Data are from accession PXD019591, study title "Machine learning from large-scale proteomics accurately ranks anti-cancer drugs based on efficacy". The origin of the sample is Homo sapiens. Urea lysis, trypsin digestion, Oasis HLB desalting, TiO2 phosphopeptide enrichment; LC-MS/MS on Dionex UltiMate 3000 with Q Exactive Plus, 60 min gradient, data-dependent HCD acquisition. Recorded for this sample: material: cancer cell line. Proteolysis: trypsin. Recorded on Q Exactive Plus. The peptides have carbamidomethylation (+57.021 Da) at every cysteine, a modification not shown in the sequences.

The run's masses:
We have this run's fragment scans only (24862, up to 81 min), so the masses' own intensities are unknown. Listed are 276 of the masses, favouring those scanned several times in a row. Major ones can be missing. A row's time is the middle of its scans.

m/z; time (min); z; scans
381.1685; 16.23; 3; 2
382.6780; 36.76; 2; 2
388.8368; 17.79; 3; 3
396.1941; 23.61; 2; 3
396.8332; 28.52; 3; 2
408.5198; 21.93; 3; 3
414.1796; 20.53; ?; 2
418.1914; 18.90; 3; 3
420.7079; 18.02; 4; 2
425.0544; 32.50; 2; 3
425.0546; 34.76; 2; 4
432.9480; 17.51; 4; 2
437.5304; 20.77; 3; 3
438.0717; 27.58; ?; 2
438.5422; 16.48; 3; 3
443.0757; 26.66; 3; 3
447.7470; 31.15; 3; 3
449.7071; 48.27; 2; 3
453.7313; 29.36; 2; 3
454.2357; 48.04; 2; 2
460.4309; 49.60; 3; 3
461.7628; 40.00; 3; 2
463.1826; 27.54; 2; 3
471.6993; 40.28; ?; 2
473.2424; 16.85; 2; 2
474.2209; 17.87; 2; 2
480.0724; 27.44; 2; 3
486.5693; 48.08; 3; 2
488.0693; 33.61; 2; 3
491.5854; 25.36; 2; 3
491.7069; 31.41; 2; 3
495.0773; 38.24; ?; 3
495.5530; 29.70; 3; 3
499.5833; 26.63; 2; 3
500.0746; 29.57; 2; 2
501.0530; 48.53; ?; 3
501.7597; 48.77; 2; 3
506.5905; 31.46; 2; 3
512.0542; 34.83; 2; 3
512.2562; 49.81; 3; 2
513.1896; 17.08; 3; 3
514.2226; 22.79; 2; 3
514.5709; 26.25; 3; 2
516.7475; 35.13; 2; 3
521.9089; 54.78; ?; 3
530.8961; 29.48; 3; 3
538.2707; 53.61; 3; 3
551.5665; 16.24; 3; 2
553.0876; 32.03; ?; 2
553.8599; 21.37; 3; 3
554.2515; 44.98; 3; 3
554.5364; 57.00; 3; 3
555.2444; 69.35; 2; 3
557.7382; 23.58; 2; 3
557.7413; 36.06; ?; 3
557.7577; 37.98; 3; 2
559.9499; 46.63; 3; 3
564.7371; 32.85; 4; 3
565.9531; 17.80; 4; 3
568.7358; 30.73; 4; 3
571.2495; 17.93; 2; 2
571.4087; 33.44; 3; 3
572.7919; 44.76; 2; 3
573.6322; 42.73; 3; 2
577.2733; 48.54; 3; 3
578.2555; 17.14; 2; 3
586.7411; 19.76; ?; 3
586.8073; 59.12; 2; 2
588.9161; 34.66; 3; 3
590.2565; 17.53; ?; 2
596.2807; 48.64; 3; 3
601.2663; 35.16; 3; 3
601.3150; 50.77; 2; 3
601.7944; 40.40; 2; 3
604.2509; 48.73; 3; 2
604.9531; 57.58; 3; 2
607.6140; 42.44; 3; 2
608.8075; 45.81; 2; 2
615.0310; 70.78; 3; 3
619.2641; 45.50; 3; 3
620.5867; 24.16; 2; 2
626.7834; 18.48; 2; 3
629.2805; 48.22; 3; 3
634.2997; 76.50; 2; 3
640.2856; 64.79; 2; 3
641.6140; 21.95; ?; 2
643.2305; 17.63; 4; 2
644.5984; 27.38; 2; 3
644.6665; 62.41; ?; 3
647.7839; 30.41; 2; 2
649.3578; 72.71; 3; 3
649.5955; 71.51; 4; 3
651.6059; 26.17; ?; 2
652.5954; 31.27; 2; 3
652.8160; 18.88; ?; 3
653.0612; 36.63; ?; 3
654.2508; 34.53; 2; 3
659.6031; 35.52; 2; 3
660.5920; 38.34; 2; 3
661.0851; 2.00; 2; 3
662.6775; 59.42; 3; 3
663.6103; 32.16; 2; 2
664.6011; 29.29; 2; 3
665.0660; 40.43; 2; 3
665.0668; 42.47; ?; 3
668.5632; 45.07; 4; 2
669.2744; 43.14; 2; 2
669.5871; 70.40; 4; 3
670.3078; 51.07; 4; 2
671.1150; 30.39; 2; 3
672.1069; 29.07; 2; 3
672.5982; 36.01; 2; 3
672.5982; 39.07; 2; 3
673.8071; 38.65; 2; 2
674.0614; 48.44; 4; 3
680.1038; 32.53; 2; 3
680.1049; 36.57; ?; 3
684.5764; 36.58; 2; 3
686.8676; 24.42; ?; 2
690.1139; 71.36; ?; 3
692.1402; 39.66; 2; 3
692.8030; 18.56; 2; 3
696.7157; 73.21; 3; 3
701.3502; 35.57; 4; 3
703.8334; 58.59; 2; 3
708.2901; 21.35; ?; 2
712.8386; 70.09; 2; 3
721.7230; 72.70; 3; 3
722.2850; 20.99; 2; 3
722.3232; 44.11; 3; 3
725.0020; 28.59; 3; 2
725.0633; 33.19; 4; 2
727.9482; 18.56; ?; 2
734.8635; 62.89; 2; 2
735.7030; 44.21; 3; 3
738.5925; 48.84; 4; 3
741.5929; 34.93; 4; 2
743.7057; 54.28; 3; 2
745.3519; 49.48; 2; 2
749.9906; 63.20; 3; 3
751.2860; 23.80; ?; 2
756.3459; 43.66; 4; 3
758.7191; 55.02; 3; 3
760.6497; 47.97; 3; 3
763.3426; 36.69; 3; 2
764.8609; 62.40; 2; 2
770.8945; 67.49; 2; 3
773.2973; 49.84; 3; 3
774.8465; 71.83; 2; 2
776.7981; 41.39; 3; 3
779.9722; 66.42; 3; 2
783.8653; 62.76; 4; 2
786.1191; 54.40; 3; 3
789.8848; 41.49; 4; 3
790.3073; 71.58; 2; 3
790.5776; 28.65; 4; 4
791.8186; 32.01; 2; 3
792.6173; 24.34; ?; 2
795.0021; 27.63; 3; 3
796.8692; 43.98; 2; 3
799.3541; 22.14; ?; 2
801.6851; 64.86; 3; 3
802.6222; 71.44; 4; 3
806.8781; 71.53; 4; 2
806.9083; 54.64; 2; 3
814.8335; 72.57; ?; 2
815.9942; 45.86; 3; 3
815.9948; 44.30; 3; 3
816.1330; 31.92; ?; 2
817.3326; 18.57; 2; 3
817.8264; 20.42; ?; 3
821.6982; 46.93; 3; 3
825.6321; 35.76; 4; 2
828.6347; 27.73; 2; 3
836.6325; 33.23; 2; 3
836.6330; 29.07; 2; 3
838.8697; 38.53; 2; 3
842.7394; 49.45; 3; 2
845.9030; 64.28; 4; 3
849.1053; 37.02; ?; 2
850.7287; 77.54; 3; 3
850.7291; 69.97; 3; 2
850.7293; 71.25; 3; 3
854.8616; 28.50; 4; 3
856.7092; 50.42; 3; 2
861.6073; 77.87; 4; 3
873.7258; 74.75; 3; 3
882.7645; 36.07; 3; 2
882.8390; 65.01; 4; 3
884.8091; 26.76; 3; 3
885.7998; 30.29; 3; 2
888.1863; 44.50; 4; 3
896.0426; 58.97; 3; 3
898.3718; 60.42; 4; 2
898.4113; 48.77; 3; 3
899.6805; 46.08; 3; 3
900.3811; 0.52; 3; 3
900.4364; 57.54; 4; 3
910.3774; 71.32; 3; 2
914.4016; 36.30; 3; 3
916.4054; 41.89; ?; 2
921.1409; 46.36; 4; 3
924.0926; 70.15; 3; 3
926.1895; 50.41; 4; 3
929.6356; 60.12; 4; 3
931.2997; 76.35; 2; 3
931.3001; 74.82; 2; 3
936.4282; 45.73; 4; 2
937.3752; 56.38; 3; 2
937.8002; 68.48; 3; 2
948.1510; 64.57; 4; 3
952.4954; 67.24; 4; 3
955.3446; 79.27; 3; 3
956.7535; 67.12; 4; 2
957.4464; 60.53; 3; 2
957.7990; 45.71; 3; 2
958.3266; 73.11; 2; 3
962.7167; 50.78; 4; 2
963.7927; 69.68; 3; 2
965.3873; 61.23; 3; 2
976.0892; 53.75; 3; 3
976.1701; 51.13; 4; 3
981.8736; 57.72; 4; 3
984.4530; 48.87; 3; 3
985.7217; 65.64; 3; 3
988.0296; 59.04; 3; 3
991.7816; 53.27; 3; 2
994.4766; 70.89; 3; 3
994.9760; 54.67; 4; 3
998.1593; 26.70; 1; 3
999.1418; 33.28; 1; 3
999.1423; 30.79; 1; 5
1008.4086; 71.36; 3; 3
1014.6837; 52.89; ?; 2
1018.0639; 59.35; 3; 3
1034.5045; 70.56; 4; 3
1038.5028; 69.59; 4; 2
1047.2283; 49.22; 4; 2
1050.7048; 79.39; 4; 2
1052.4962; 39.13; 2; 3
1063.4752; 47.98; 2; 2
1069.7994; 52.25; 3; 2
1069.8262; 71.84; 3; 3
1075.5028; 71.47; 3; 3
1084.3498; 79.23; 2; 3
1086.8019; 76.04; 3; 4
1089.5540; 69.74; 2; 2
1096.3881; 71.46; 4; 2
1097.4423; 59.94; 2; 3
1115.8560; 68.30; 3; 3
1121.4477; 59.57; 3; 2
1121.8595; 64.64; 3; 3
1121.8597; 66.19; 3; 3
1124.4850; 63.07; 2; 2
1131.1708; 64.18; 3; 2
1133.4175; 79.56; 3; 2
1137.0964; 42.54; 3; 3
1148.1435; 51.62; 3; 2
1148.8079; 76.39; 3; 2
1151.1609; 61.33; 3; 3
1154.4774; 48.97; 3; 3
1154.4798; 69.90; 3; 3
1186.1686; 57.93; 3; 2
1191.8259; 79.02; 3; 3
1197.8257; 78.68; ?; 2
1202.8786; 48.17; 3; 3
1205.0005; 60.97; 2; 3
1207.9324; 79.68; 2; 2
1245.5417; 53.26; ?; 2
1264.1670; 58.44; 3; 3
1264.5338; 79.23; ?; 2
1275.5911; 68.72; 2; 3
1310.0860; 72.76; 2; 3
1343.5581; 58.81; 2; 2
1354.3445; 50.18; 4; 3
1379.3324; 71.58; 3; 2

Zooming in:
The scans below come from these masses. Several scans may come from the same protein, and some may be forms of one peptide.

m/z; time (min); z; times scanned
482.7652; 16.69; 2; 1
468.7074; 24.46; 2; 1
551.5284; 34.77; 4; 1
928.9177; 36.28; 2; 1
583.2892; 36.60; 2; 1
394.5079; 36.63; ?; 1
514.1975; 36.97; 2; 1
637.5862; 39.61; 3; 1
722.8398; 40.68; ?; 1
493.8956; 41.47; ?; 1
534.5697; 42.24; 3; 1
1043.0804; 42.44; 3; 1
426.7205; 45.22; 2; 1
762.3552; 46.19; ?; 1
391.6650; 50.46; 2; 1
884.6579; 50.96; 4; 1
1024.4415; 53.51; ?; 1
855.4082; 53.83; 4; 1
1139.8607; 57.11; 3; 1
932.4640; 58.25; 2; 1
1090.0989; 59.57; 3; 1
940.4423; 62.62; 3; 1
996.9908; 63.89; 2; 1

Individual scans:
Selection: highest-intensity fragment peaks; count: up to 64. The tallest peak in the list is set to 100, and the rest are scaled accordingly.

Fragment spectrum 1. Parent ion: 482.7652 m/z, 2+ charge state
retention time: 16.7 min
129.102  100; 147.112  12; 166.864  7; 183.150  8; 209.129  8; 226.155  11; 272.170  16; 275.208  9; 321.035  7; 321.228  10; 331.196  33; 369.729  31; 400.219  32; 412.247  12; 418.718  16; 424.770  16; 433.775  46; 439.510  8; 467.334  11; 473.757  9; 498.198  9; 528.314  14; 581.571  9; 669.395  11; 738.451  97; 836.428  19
Peptide matches:
1) KPIKS(+79.97)PSK (confidence 95%)
Ion assignments:
ion	m/z
y1-H2O	129.102
y7-H3PO4	738.451
precursor-H3PO4^2	433.775
y3	331.196
y4-H3PO4	400.219
y7-H3PO4^2	369.729
y7	836.428
y7^2	418.718
y5-H3PO4	528.314
y1	147.112
b4	467.334
b2	226.155
b3-H2O	321.228
y4	498.198
precursor-H2O^2	473.757
b2-NH3	209.129

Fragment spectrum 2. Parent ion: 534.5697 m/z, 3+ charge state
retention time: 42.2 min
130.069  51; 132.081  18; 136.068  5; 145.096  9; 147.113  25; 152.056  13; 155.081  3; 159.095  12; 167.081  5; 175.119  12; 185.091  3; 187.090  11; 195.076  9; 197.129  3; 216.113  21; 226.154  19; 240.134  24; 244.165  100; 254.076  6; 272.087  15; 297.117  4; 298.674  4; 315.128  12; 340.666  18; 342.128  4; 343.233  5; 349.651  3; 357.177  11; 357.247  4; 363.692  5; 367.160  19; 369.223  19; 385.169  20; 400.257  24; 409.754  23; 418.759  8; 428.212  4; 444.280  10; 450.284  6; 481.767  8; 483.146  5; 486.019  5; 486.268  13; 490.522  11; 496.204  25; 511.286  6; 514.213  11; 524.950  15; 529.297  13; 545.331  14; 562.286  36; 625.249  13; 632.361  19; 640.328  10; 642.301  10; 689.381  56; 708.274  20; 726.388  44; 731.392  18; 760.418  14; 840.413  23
Peptide matches:
1) S(+79.97)SDLEETAGSTSIPK (confidence 55%)
2) SS(+79.97)DLEETAGSTSIPK (confidence 45%)
Ion assignments under the best match:
ion	m/z
y2	244.165
y7	689.381
y1	147.113
b4-H3PO4	385.169
y6	632.361
y2-H2O	226.154
b3-H3PO4	272.087
y5	545.331
y8	760.418
b5-H3PO4	514.213
y4	444.280
b4	483.146
y3	357.247

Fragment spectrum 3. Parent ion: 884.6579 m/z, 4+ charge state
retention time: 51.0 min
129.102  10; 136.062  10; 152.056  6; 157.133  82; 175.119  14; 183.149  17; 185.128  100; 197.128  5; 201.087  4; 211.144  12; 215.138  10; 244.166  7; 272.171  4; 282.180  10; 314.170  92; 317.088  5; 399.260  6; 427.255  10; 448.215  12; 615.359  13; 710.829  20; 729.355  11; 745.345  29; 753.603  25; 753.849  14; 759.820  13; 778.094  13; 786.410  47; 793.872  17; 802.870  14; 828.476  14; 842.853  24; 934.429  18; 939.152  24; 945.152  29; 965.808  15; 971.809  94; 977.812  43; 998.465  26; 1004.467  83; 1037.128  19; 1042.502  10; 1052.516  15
Peptide matches:
1) ALELPLAASSIPRPRT(+79.97)PS(+79.97)PESHRS(+79.97)PAEGSER (confidence 35%)
2) ALELPLAAS(+79.97)SIPRPRTPS(+79.97)PESHRS(+79.97)PAEGSER (confidence 15%)
3) ALELPLAASS(+79.97)IPRPRTPS(+79.97)PESHRS(+79.97)PAEGSER (confidence 15%)
4) ALELPLAASSIPRPRT(+79.97)PS(+79.97)PES(+79.97)HRSPAEGSER (confidence 5%)
Ion assignments under the best match:
ion	m/z
b2	185.128
b3	314.170
a2	157.133
y7	745.345
y15-H3PO4^2	842.853
y13-H3PO4^2	710.829
y27^3	1037.128
LP-CO internal	183.149
y1	175.119
b16-H3PO4^2	828.476
y13^2	759.820
y4	448.215
LP internal	211.144
PLA internal	282.180
b4	427.255
a4	399.260
AE internal	201.087

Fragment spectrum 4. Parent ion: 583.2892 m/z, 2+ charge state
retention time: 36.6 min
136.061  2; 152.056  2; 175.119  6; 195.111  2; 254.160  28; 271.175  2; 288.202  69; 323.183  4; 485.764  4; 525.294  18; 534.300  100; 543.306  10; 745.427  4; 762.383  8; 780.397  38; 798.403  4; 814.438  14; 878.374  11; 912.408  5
Peptide matches:
1) RPS(+79.97)AASIDLR (confidence 80%)
2) RPSAAS(+79.97)IDLR (confidence 10%)
Ion assignments under the best match:
ion	m/z
precursor-H3PO4^2	534.300
y2	288.202
b8-H3PO4	780.397
b2	254.160
y8-H3PO4	814.438
b8	878.374
y1	175.119
y8	912.408
b3-H3PO4	323.183
y2-NH3	271.175

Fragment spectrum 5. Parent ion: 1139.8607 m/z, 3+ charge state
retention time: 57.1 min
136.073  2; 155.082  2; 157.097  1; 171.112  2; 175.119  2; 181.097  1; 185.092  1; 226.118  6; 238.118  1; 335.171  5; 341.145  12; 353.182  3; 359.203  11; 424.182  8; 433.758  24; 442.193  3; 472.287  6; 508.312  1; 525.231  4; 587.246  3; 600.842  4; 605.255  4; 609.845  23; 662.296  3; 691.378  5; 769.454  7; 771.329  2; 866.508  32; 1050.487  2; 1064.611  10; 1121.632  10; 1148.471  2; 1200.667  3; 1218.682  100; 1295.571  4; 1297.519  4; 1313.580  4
Peptide matches:
1) TSSDSALHT(+79.97)SVMNPSPQDTYPGPTPPSILPSR (confidence 30%)
2) TSSDSALHTS(+79.97)VMNPSPQDTYPGPTPPSILPSR (confidence 25%)
3) TSSDS(+79.97)ALHTSVMNPSPQDTYPGPTPPSILPSR (confidence 10%)
4) TSS(+79.97)DSALHTSVMNPSPQDTYPGPTPPSILPSR (confidence 10%)
Ion assignments under the best match:
ion	m/z
y12	1218.682
y8	866.508
y8^2	433.758
y12^2	609.845
PQD internal	341.145
y3	359.203
y10	1064.611
y11	1121.632
y7	769.454
PQ internal	226.118
y4	472.287
y13^2	691.378
b13-H3PO4	1313.580
PSPQD internal	525.231
PQDTY internal	605.255
b12	1297.519
y12-H2O^2	600.842
PGPT internal	353.182
PQDT internal	442.193
y12-H2O	1200.667
b7	662.296
b11-H2O	1148.471
PG internal	155.082
y1	175.119
immonium Y	136.073
PPSIL internal	508.312
PS internal	185.092
PS-CO internal	157.097

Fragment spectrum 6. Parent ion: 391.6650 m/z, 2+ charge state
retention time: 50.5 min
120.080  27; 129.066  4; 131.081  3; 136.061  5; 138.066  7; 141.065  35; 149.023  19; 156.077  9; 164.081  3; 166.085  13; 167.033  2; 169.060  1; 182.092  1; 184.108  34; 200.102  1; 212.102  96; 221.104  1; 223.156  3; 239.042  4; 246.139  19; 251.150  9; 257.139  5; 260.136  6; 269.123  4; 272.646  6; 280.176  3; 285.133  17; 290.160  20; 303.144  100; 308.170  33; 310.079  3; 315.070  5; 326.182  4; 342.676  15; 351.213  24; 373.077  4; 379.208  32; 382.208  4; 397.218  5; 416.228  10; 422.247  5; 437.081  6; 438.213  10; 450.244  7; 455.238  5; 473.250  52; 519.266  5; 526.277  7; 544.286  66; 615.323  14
Peptide matches:
1) S(+79.97)AAGLHF (confidence 99%)
Ion assignments:
ion	m/z
y2	303.144
b3-H3PO4	212.102
y5	544.286
y4	473.250
b2-H3PO4	141.065
GLH internal	308.170
AGLH internal	379.208
immonium F	120.080
y2-H2O	285.133
precursor-H3PO4^2	342.676
y6	615.323
y1	166.085
y3	416.228
LH internal	251.150
b6-H3PO4^2	260.136
y5^2	272.646
y4-H2O	455.238
b6-H3PO4	519.266
b5-H3PO4	382.208
b2	239.042
b4-H3PO4	269.123
AG internal	129.066
b3	310.079
LH-CO internal	223.156
AAG internal	200.102

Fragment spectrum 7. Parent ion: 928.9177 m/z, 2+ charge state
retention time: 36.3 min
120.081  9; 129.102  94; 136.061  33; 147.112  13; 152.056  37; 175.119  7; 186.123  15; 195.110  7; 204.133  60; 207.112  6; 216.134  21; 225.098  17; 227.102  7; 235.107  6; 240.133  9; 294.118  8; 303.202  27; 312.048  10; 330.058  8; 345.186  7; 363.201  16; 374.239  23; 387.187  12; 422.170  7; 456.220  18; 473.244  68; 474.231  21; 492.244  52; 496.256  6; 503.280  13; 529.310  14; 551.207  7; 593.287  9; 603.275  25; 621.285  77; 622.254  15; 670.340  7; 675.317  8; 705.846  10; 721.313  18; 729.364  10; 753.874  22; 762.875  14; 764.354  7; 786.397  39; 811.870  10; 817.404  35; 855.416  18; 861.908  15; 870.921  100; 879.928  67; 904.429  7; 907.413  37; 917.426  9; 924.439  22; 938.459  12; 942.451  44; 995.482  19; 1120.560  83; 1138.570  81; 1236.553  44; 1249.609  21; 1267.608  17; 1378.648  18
Peptide matches:
1) FSKEEPVSS(+79.97)GPEEAVGK (confidence 95%)
Ion assignments:
ion	m/z
y1-H2O	129.102
y12-H3PO4	1138.570
b5	621.285
precursor-H3PO4^2	879.928
y2	204.133
b4	492.244
y10-H3PO4	942.451
y12	1236.553
y8	786.397
b7	817.404
y3	303.202
b5-H2O	603.275
y4	374.239
b4-H2O	474.231
SK internal	216.134
y9-H3PO4	855.416
y13-H3PO4	1267.608
b3	363.201
y2-H2O	186.123
y15-H3PO4^2	762.875
y1	147.112
y5	503.280
KEE internal	387.187
y15^2	811.870
immonium F	120.081
a5	593.287
b8	904.429
EP internal	227.102
b2	235.107
a2	207.112

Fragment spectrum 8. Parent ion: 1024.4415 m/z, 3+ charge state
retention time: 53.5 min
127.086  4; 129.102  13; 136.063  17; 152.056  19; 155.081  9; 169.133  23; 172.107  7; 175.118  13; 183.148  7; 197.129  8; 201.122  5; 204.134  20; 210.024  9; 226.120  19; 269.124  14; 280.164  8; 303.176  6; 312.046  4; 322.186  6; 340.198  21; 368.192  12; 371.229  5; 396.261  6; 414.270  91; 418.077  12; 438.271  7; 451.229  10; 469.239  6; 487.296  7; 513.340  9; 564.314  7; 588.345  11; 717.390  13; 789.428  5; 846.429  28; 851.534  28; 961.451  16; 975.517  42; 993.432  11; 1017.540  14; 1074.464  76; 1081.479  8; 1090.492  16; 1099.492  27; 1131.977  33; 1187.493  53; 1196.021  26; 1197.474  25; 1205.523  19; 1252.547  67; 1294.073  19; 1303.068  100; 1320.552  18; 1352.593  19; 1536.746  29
Peptide matches:
1) GGGPVTLQDYRLPDS(+79.97)DDDEDEETAIQR (confidence 85%)
2) GGGPVTLQDY(+79.97)RLPDSDDDEDEETAIQR (confidence 10%)
Ion assignments under the best match:
ion	m/z
y7	846.429
a5	340.198
y10	1205.523
y11	1320.552
y9	1090.492
y8	961.451
b4	269.124
y1	175.118
y6	717.390
b5	368.192
y5	588.345
y17-H3PO4^2	993.432
b6-H2O	451.229
y4	487.296
b7-H2O	564.314
b6	469.239
y2	303.176

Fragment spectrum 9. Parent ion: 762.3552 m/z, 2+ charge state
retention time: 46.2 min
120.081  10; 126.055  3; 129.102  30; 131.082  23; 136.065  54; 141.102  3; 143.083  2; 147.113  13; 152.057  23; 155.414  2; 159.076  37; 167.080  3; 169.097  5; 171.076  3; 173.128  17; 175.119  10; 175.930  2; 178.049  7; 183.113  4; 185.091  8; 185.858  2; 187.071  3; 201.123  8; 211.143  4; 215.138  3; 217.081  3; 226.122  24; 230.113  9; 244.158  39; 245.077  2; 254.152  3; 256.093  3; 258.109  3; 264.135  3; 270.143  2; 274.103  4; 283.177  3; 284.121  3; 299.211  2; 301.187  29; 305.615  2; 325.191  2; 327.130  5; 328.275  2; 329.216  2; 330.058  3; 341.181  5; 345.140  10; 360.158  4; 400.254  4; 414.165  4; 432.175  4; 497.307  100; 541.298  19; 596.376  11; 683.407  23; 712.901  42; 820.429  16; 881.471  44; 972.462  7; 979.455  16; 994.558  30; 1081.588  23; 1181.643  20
Peptide matches:
1) SAADSIS(+79.97)ESVPVGPK (confidence 98%)
Ion assignments:
ion	m/z
y5	497.307
y9-H3PO4	881.471
b2	159.076
y10-H3PO4	994.558
y1-H2O	129.102
y3	301.187
y7	683.407
a2	131.082
y11-H3PO4	1081.588
y11-H3PO4^2	541.298
SI-CO internal	173.128
y9	979.455
y1	147.113
y6	596.376
b4	345.140
b3	230.113
SI internal	201.123
b4-H2O	327.130
y4	400.254
ADS internal	274.103
b5	432.175
b5-H2O	414.165
SI-H2O internal	183.113
AAD internal	258.109
PVG internal	254.152
ADS-H2O internal	256.093
AD internal	187.071
ES internal	217.081
y3-H2O	283.177
AA internal	143.083

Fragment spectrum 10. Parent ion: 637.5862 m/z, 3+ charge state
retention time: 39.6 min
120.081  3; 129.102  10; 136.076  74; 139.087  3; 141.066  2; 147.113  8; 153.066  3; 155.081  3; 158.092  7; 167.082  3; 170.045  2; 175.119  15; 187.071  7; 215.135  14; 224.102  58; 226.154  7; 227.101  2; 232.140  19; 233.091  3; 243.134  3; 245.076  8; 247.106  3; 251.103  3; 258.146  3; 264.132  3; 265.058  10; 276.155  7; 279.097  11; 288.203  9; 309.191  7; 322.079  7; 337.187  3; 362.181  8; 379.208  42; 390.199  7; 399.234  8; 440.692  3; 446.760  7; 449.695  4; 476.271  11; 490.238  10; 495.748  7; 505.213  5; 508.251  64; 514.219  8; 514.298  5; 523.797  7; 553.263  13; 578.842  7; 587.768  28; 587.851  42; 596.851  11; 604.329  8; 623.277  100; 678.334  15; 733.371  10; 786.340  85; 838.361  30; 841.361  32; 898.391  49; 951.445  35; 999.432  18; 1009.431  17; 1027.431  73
Peptide matches:
1) IEREES(+79.97)DGEYDEFGR (confidence 99%)
Ion assignments:
ion	m/z
y5	623.277
y6	786.340
immonium Y	136.076
b9-H3PO4	1027.431
y4	508.251
b8-H3PO4	898.391
y3	379.208
b7-H3PO4	841.361
y2	232.140
y1	175.119
YD internal	279.097
y4-H2O	490.238
b3	399.234
y3-NH3	362.181
b9-H3PO4^2	514.219
DE internal	245.076
GE internal	187.071
y1-NH3	158.092
b8-H3PO4^2	449.695
YD-CO internal	251.103
immonium F	120.081
b2	243.134

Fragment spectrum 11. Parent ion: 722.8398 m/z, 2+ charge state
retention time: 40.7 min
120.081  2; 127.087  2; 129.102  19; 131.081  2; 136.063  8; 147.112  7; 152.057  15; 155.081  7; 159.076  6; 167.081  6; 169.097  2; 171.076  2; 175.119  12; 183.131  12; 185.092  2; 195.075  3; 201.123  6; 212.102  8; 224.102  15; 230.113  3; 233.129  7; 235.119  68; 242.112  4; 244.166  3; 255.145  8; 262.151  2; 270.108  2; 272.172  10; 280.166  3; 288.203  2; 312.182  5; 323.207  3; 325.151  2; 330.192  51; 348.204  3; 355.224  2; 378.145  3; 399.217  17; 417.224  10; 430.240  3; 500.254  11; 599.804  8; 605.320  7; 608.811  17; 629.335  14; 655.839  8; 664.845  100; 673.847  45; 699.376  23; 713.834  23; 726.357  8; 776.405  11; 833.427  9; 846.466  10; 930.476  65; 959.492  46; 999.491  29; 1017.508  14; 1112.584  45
Peptide matches:
1) HPLS(+79.97)PGFGAAGTPR (confidence 99%)
Ion assignments:
ion	m/z
b2	235.119
y10	930.476
b3-H2O	330.192
precursor-H3PO4^2	673.847
y12-H3PO4	1112.584
y11-H3PO4	999.491
precursor-H2O^2	713.834
y7	629.335
y1	175.119
y8	776.405
y11-H3PO4^2	500.254
y2	272.172
y9	833.427
y2-NH3	255.145
AGT-H2O internal	212.102
y13-H3PO4^2	605.320
PG internal	155.081
GT internal	159.076
PLS(+79.97) internal	378.145
AGT internal	230.113
y4	430.240
b3	348.204
immonium F	120.081
GT-CO internal	131.081
PG-CO internal	127.087

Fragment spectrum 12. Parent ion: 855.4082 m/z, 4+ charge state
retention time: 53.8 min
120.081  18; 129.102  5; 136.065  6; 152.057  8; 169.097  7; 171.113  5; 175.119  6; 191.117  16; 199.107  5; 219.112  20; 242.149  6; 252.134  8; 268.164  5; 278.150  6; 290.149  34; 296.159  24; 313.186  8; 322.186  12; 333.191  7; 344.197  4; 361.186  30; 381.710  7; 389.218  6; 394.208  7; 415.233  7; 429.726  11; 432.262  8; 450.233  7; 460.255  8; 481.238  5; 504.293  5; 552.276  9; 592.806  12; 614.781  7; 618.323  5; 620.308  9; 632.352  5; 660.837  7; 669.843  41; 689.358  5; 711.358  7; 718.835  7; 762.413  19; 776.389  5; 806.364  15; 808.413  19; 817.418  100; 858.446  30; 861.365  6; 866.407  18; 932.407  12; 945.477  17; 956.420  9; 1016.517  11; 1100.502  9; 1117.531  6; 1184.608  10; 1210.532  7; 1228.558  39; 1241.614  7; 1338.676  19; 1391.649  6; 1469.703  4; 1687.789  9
Peptide matches:
1) AFAAVPTSHPPEDAPAQPPTPGPAASPEQLS(+79.97)FR (confidence 99%)
Ion assignments:
ion	m/z
y16-H3PO4^2	817.418
y13-H3PO4^2	669.843
b3	290.149
y7-H3PO4	858.446
b4	361.186
PPT internal	296.159
b2	219.112
y13-H3PO4	1338.676
y16^2	866.407
immonium F	120.081
y8-H3PO4	945.477
a2	191.117
y2	322.186
y11-H3PO4^2	592.806
y9-H3PO4	1016.517
y7-H3PO4^2	429.726
y11-H3PO4	1184.608
b17	1687.789
y7	956.420
PGP internal	252.134
a5	432.262
b5	460.255
PAQP internal	394.208
y12-H3PO4	1241.614
y13^2	718.835
PPTPG internal	450.233
AP internal	169.097
a4	333.191
b14	1391.649
QL internal	242.149
y1	175.119
PPT-H2O internal	278.150
FAAV internal	389.218
y5-H3PO4	632.352
PT internal	199.107
AV internal	171.113
y4-H3PO4	504.293
PGPAAS internal	481.238
AVP internal	268.164

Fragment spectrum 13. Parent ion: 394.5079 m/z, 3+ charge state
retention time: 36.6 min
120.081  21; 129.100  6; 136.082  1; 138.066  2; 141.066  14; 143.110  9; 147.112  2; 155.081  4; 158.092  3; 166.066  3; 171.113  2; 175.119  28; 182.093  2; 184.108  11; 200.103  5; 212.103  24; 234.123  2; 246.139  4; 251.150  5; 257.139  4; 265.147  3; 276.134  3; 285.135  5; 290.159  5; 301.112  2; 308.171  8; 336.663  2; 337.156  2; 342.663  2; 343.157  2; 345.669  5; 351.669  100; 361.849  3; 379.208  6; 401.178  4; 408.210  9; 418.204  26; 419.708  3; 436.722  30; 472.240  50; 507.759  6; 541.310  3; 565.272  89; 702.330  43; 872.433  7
Against scan 6, the neutral mass is about 399.19 Da heavier. Shifted by that mass, divided by the ion's charge: scan 6's y1 to 565.272 (y4 here), y2 to 702.330 (y5 here), y4 to 872.433 (y7 here), y5^2 to 472.240 (y8^2 here).
Peptide matches:
1) S(+79.97)AAGLHFQDR (confidence 99%)
Ion assignments:
ion	m/z
y5^2	351.669
y4	565.272
y8^2	472.240
y5	702.330
y7^2	436.722
y1	175.119
y3	418.204
b3-H3PO4	212.103
immonium F	120.081
b2-H3PO4	141.066
y6^2	408.210
GLH internal	308.171
y7	872.433
y9^2	507.759
AGLH internal	379.208
HF internal	285.135
AAG internal	200.103
LH internal	251.150
HF-CO internal	257.139
y3-NH3	401.178
precursor-H3PO4^3	361.849
y1-NH3	158.092
FQ internal	276.134
y5-NH3^2	343.157
y5-H2O^2	342.663
GL internal	171.113

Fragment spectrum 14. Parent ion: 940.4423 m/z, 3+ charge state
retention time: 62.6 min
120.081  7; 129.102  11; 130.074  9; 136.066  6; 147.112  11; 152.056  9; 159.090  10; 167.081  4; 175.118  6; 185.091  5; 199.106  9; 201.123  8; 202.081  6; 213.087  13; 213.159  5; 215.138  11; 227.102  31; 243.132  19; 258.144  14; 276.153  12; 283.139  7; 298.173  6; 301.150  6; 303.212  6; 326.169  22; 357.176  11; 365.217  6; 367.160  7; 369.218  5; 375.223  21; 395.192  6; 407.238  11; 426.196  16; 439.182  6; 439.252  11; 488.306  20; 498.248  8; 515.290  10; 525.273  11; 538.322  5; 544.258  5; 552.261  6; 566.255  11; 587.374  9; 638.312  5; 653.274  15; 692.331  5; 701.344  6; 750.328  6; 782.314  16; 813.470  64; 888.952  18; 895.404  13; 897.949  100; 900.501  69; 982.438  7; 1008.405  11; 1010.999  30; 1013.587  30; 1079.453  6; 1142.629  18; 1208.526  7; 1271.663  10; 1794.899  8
Peptide matches:
1) LENSVSAPEPDIS(+79.97)EEELSPEVIVEK (confidence 99%)
Ion assignments:
ion	m/z
y16-H3PO4^2	897.949
y8	900.501
y7	813.470
PE internal	227.102
y9	1013.587
y18-H3PO4^2	1010.999
PDI internal	326.169
y3	375.223
y4	488.306
b2	243.132
y10	1142.629
b4-H2O	426.196
y2-H2O	258.144
PD internal	213.087
y2	276.153
a2	215.138
PEVI internal	439.252
y1-H2O	129.102
y7^2	407.238
b3	357.176
y1	147.112
y11	1271.663
y5	587.374
PE-CO internal	199.106
LS internal	201.123
y16-H3PO4	1794.899
NSV-H2O internal	283.139
NSV internal	301.150
PEPD internal	439.182
PEPDI internal	552.261
b7	701.344
LSP internal	298.173
NS internal	202.081
APEP internal	395.192
PEVIV internal	538.322
SP internal	185.091
VI internal	213.159
SP-H2O internal	167.081

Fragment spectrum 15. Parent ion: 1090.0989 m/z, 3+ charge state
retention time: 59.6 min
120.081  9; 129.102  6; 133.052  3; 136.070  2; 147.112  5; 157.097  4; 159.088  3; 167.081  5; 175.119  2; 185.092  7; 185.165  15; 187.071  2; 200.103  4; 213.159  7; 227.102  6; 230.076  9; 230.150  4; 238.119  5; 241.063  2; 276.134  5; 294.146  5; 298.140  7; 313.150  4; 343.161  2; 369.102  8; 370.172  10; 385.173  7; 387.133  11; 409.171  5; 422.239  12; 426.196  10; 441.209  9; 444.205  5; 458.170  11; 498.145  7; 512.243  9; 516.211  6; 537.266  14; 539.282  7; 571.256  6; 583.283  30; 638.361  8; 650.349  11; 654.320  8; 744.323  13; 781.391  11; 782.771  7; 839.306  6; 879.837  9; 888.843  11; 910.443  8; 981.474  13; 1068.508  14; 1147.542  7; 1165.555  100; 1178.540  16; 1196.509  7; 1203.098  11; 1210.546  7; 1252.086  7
Peptide matches:
1) VLSGNCNHQEGTS(+79.97)S(+79.97)DDELPSAEMIDFQK (confidence 35%)
2) VLSGNCNHQEGT(+79.97)SS(+79.97)DDELPSAEMIDFQK (confidence 15%)
3) VLSGNCNHQEGT(+79.97)S(+79.97)SDDELPSAEMIDFQK (confidence 15%)
4) VLS(+79.97)GNCNHQEGTSS(+79.97)DDELPSAEMIDFQK (confidence 5%)
Ion assignments under the best match:
ion	m/z
y10	1165.555
y10^2	583.283
a2	185.165
y9	1068.508
y4	537.266
y8	981.474
y3	422.239
y6	781.391
y5	650.349
immonium F	120.081
b11	1196.509
b2	213.159
y10-H2O	1147.542
PS internal	185.092
PSAE internal	385.173
PSAEM internal	516.211
y1-H2O	129.102
PS-H2O internal	167.081
FQ internal	276.134
y1	147.112
PS-CO internal	157.097
EG internal	187.071

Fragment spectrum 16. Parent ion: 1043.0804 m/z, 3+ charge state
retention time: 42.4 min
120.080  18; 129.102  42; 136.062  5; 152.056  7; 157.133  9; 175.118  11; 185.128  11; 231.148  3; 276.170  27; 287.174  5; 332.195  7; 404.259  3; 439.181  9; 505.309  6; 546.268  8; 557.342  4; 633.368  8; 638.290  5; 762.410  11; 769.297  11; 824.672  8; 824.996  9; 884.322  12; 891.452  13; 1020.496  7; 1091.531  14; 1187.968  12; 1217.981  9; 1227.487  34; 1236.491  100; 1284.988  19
Peptide matches:
1) ALFKPPEDS(+79.97)QDDESDS(+79.97)DAEEEQTTKR (confidence 40%)
2) ALFKPPEDSQDDES(+79.97)DS(+79.97)DAEEEQTTKR (confidence 35%)
3) ALFKPPEDS(+79.97)QDDES(+79.97)DSDAEEEQTTKR (confidence 15%)
Ion assignments under the best match:
ion	m/z
immonium F	120.080
y9	1091.531
y7	891.452
b2	185.128
y1	175.118
y6	762.410
a2	157.133
PPED internal	439.181
y9^2	546.268
y5	633.368
y8	1020.496
b3	332.195
y4	505.309
y11-H3PO4^2	638.290
b5	557.342
y3	404.259

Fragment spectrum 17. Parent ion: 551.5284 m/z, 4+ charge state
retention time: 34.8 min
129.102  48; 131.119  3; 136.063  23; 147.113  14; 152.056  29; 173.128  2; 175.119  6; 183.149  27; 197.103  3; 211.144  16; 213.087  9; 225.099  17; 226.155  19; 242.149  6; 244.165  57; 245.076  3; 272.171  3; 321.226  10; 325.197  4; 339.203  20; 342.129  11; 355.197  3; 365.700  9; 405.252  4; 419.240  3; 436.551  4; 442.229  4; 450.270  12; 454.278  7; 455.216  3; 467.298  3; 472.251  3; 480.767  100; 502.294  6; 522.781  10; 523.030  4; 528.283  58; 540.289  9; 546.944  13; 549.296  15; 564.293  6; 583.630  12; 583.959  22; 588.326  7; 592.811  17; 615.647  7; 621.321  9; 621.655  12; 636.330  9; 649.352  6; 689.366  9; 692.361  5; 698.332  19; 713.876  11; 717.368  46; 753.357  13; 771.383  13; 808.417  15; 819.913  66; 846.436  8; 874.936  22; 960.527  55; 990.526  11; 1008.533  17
Peptide matches:
1) KPLQPDELSHPARPPS(+79.97)EPK (confidence 99%)
Ion assignments:
ion	m/z
y9-H3PO4^2	480.767
y15-H3PO4^2	819.913
y2	244.165
y9-H3PO4	960.527
y1-H2O	129.102
PL-CO internal	183.149
PLQ internal	339.203
b2	226.155
SH internal	225.099
b9	1008.533
y11-H3PO4^2	592.811
PL internal	211.144
y10-H3PO4^2	549.296
b7	808.417
y1	147.113
y14-H3PO4^2	771.383
b4-NH3	450.270
b9-H2O	990.526
PDE internal	342.129
y13-H3PO4^2	713.876
b3-H2O	321.226
PD internal	213.087
y6-H3PO4	636.330
LQ internal	242.149
b10-H2O^2	564.293
y12-H3PO4^2	649.352
y4-H3PO4	442.229
PAR internal	325.197
b4	467.298
y3-H2O	355.197
DE internal	245.076
PDEL internal	455.216
SH-CO internal	197.103

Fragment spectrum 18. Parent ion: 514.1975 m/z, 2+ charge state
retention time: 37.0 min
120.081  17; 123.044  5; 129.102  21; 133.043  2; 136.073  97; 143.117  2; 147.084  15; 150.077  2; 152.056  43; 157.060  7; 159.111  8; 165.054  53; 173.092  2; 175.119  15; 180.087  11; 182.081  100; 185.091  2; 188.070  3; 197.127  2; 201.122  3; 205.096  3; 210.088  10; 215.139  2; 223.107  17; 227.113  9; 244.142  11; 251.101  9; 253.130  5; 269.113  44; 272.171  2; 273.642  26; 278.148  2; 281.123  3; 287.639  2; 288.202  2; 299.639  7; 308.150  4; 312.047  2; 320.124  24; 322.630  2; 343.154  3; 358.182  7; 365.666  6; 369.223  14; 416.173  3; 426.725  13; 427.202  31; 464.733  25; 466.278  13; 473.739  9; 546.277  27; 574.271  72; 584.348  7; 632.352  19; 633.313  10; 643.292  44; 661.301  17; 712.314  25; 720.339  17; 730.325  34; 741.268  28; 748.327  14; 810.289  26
Peptide matches:
1) SRNS(+79.97)FSSY (confidence 99%)
Ion assignments:
ion	m/z
y1	182.081
immonium Y	136.073
b5-H3PO4	574.271
y2	269.113
b4-H3PO4	427.202
b6-H2O	741.268
b6-H3PO4	661.301
immonium F	120.081
b7-H3PO4	748.327
b2	244.142
y2-H2O	251.101
b2-NH3	227.113
b3	358.182
b5-H3PO4^2	287.639

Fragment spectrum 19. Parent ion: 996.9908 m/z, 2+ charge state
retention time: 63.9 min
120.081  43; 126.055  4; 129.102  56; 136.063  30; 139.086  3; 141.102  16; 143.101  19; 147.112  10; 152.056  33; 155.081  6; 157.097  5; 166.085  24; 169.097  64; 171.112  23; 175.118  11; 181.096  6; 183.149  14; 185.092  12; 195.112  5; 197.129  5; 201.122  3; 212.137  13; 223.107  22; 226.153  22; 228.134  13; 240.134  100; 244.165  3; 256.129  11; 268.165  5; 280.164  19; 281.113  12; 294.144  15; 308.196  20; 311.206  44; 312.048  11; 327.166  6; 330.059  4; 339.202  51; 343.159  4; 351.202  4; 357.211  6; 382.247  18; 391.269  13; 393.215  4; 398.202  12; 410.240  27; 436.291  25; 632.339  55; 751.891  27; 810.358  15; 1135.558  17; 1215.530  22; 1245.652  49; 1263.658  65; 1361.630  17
Peptide matches:
1) KPPLPS(+79.97)SASESSLPAAVAGF (confidence 25%)
2) KPPLPSS(+79.97)ASESSLPAAVAGF (confidence 20%)
3) KPPLPSSASES(+79.97)SLPAAVAGF (confidence 15%)
4) KPPLPSSAS(+79.97)ESSLPAAVAGF (confidence 15%)
Ion assignments under the best match:
ion	m/z
PAA internal	240.134
b13-H3PO4	1263.658
y7	632.339
PAAV internal	339.202
immonium F	120.081
PAAVA internal	410.240
b16-H3PO4^2	751.891
b4	436.291
y1	166.085
y2	223.107
b2	226.153
PPL internal	308.196
b13	1361.630
y12	1135.558
y3	294.144
VAG internal	228.134
y4	393.215

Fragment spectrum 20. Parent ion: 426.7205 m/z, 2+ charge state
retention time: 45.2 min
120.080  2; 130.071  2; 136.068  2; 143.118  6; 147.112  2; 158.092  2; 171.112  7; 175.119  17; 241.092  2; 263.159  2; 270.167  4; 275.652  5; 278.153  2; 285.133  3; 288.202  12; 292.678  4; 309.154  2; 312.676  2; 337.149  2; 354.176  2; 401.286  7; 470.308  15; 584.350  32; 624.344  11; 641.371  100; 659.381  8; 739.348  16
Peptide matches:
1) LGNS(+79.97)LLR (confidence 98%)
Ion assignments:
ion	m/z
y6-H3PO4	641.371
y5-H3PO4	584.350
y1	175.119
y6	739.348
y4-H3PO4	470.308
y2	288.202
b2	171.112
y3	401.286
a2	143.118
y5-H3PO4^2	292.678
b4-H3PO4	354.176
y1-NH3	158.092

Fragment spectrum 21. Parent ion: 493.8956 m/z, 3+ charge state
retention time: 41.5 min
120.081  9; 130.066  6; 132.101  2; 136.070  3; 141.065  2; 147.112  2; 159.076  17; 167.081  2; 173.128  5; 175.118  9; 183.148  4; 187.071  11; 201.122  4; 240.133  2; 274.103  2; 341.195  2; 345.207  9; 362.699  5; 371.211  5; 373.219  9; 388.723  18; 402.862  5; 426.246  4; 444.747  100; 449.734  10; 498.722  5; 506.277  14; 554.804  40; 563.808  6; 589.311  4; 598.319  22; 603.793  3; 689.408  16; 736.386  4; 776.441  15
Peptide matches:
1) DASPINRWS(+79.97)PTR (confidence 98%)
Ion assignments:
ion	m/z
y9-H3PO4^2	554.804
y10-H3PO4^2	598.319
a2	159.076
y8-H3PO4^2	506.277
b2	187.071
y7-H3PO4^2	449.734
y3	373.219
y1	175.118
y9^3	402.862
y7^2	498.722
y9^2	603.793
b3	274.103

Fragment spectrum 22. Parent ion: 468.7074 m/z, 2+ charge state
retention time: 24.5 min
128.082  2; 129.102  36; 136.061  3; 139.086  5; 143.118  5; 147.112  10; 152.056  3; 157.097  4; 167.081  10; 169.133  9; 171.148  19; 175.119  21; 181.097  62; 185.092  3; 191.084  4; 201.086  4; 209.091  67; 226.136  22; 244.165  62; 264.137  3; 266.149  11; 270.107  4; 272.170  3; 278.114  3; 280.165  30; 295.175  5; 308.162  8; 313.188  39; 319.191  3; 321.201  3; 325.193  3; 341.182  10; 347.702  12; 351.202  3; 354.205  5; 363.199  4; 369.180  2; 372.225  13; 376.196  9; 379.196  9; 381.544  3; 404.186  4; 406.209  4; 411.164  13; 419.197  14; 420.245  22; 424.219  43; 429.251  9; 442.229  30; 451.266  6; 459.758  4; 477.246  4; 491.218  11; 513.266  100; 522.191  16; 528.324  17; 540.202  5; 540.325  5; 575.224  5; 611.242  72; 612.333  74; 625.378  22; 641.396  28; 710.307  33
Peptide matches:
1) EPVAES(+79.97)PK (confidence 99%)
Ion assignments:
ion	m/z
y5-H3PO4	513.266
y6-H3PO4	612.333
y5	611.242
b2-H2O	209.091
y2	244.165
y3-H3PO4	313.188
y1-H2O	129.102
y6	710.307
y4-H3PO4	442.229
y4-H2O	522.191
y3	411.164
y1	147.112
b4-H2O	379.196
b3-H2O	308.162
y4	540.202
y7^2	404.186
AE internal	201.086

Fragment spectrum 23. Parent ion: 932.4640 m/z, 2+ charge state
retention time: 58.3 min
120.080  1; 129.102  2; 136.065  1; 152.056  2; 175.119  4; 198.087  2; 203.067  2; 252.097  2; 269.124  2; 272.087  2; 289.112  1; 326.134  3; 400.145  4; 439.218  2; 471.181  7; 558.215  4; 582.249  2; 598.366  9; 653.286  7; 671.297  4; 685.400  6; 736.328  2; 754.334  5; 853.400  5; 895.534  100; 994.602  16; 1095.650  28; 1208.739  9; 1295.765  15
Peptide matches:
1) SDS(+79.97)QASLTVPLSPQVVR (confidence 95%)
2) S(+79.97)DSQASLTVPLSPQVVR (confidence 5%)
Ion assignments under the best match:
ion	m/z
y8	895.534
y10	1095.650
y9	994.602
y12	1295.765
y11	1208.739
y5	598.366
b5-H3PO4	471.181
y6	685.400
b4-H3PO4	400.145
b7-H3PO4	671.297
y1	175.119
b6-H3PO4	558.215
b2	203.067
b3-H3PO4	272.087

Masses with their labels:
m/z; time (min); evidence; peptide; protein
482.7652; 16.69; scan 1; KPIKS(+79.97)PSK; PRP4K
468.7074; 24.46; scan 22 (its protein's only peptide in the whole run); EPVAES(+79.97)PK; LENG8 (rests on one peptide)
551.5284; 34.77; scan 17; KPLQPDELSHPARPPS(+79.97)EPK; PRAM1
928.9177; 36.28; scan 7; FSKEEPVSS(+79.97)GPEEAVGK; NOP56
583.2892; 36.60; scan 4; RPS(+79.97)AASIDLR (site uncertain); PRAM1
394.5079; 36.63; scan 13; S(+79.97)AAGLHFQDR; PRAM1
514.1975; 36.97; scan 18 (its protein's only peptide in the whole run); SRNS(+79.97)FSSY; VIPAS39 (rests on one peptide)
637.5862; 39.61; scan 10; IEREES(+79.97)DGEYDEFGR; ZRANB2
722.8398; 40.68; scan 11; HPLS(+79.97)PGFGAAGTPR; PRAM1
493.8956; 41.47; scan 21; DASPINRWS(+79.97)PTR; PRP4K
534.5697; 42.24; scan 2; S(+79.97)SDLEETAGSTSIPK (site uncertain); NOP56
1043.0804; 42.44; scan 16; ALFKPPEDS(+79.97)QDDESDS(+79.97)DAEEEQTTKR (site uncertain); THOC5
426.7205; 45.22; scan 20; LGNS(+79.97)LLR; NUMA1
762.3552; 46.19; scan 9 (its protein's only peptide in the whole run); SAADSIS(+79.97)ESVPVGPK; USP5 (rests on one peptide)
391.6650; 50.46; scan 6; S(+79.97)AAGLHF; PRAM1
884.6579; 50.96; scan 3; ALELPLAASSIPRPRT(+79.97)PS(+79.97)PESHRS(+79.97)PAEGSER (only a guess); MAP1S, if the peptide is right
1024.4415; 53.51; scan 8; GGGPVTLQDYRLPDS(+79.97)DDDEDEETAIQR (site uncertain); ZFYVE19
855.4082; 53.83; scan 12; AFAAVPTSHPPEDAPAQPPTPGPAASPEQLS(+79.97)FR; SCRIB
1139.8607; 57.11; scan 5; TSSDSALHT(+79.97)SVMNPSPQDTYPGPTPPSILPSR (only a guess); CRTC2, if the peptide is right
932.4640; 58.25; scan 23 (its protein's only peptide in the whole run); SDS(+79.97)QASLTVPLSPQVVR (site uncertain); SMCR8 (rests on one peptide)
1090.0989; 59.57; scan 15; VLSGNCNHQEGTS(+79.97)S(+79.97)DDELPSAEMIDFQK (only a guess); GCFC2, if the peptide is right
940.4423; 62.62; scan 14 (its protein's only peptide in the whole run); LENSVSAPEPDIS(+79.97)EEELSPEVIVEK; ZNF184 (rests on one peptide)
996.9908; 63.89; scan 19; KPPLPS(+79.97)SASESSLPAAVAGF (only a guess); PRAM1, if the peptide is right

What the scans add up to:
- Scans 1 and 21: 2 peptides of Serine/threonine-protein kinase PRP4 homolog (PRP4K, Q13523). These scans cover residues 324-331 and 429-440 of its 1007 residues.
- Scans 2 and 7: 2 peptides of Nucleolar protein 56 (NOP56, O00567). These scans cover residues 519-533 and 562-578 of its 594 residues.
- Scans 4, 6, 11, 13 and 17: 5 peptides of PML-RARA-regulated adapter molecule 1 (PRAM1, Q96QH2). These scans cover residues 166-184, 404-417, 471-480 and 484-493 of its 670 residues. Scan 19 may belong here too.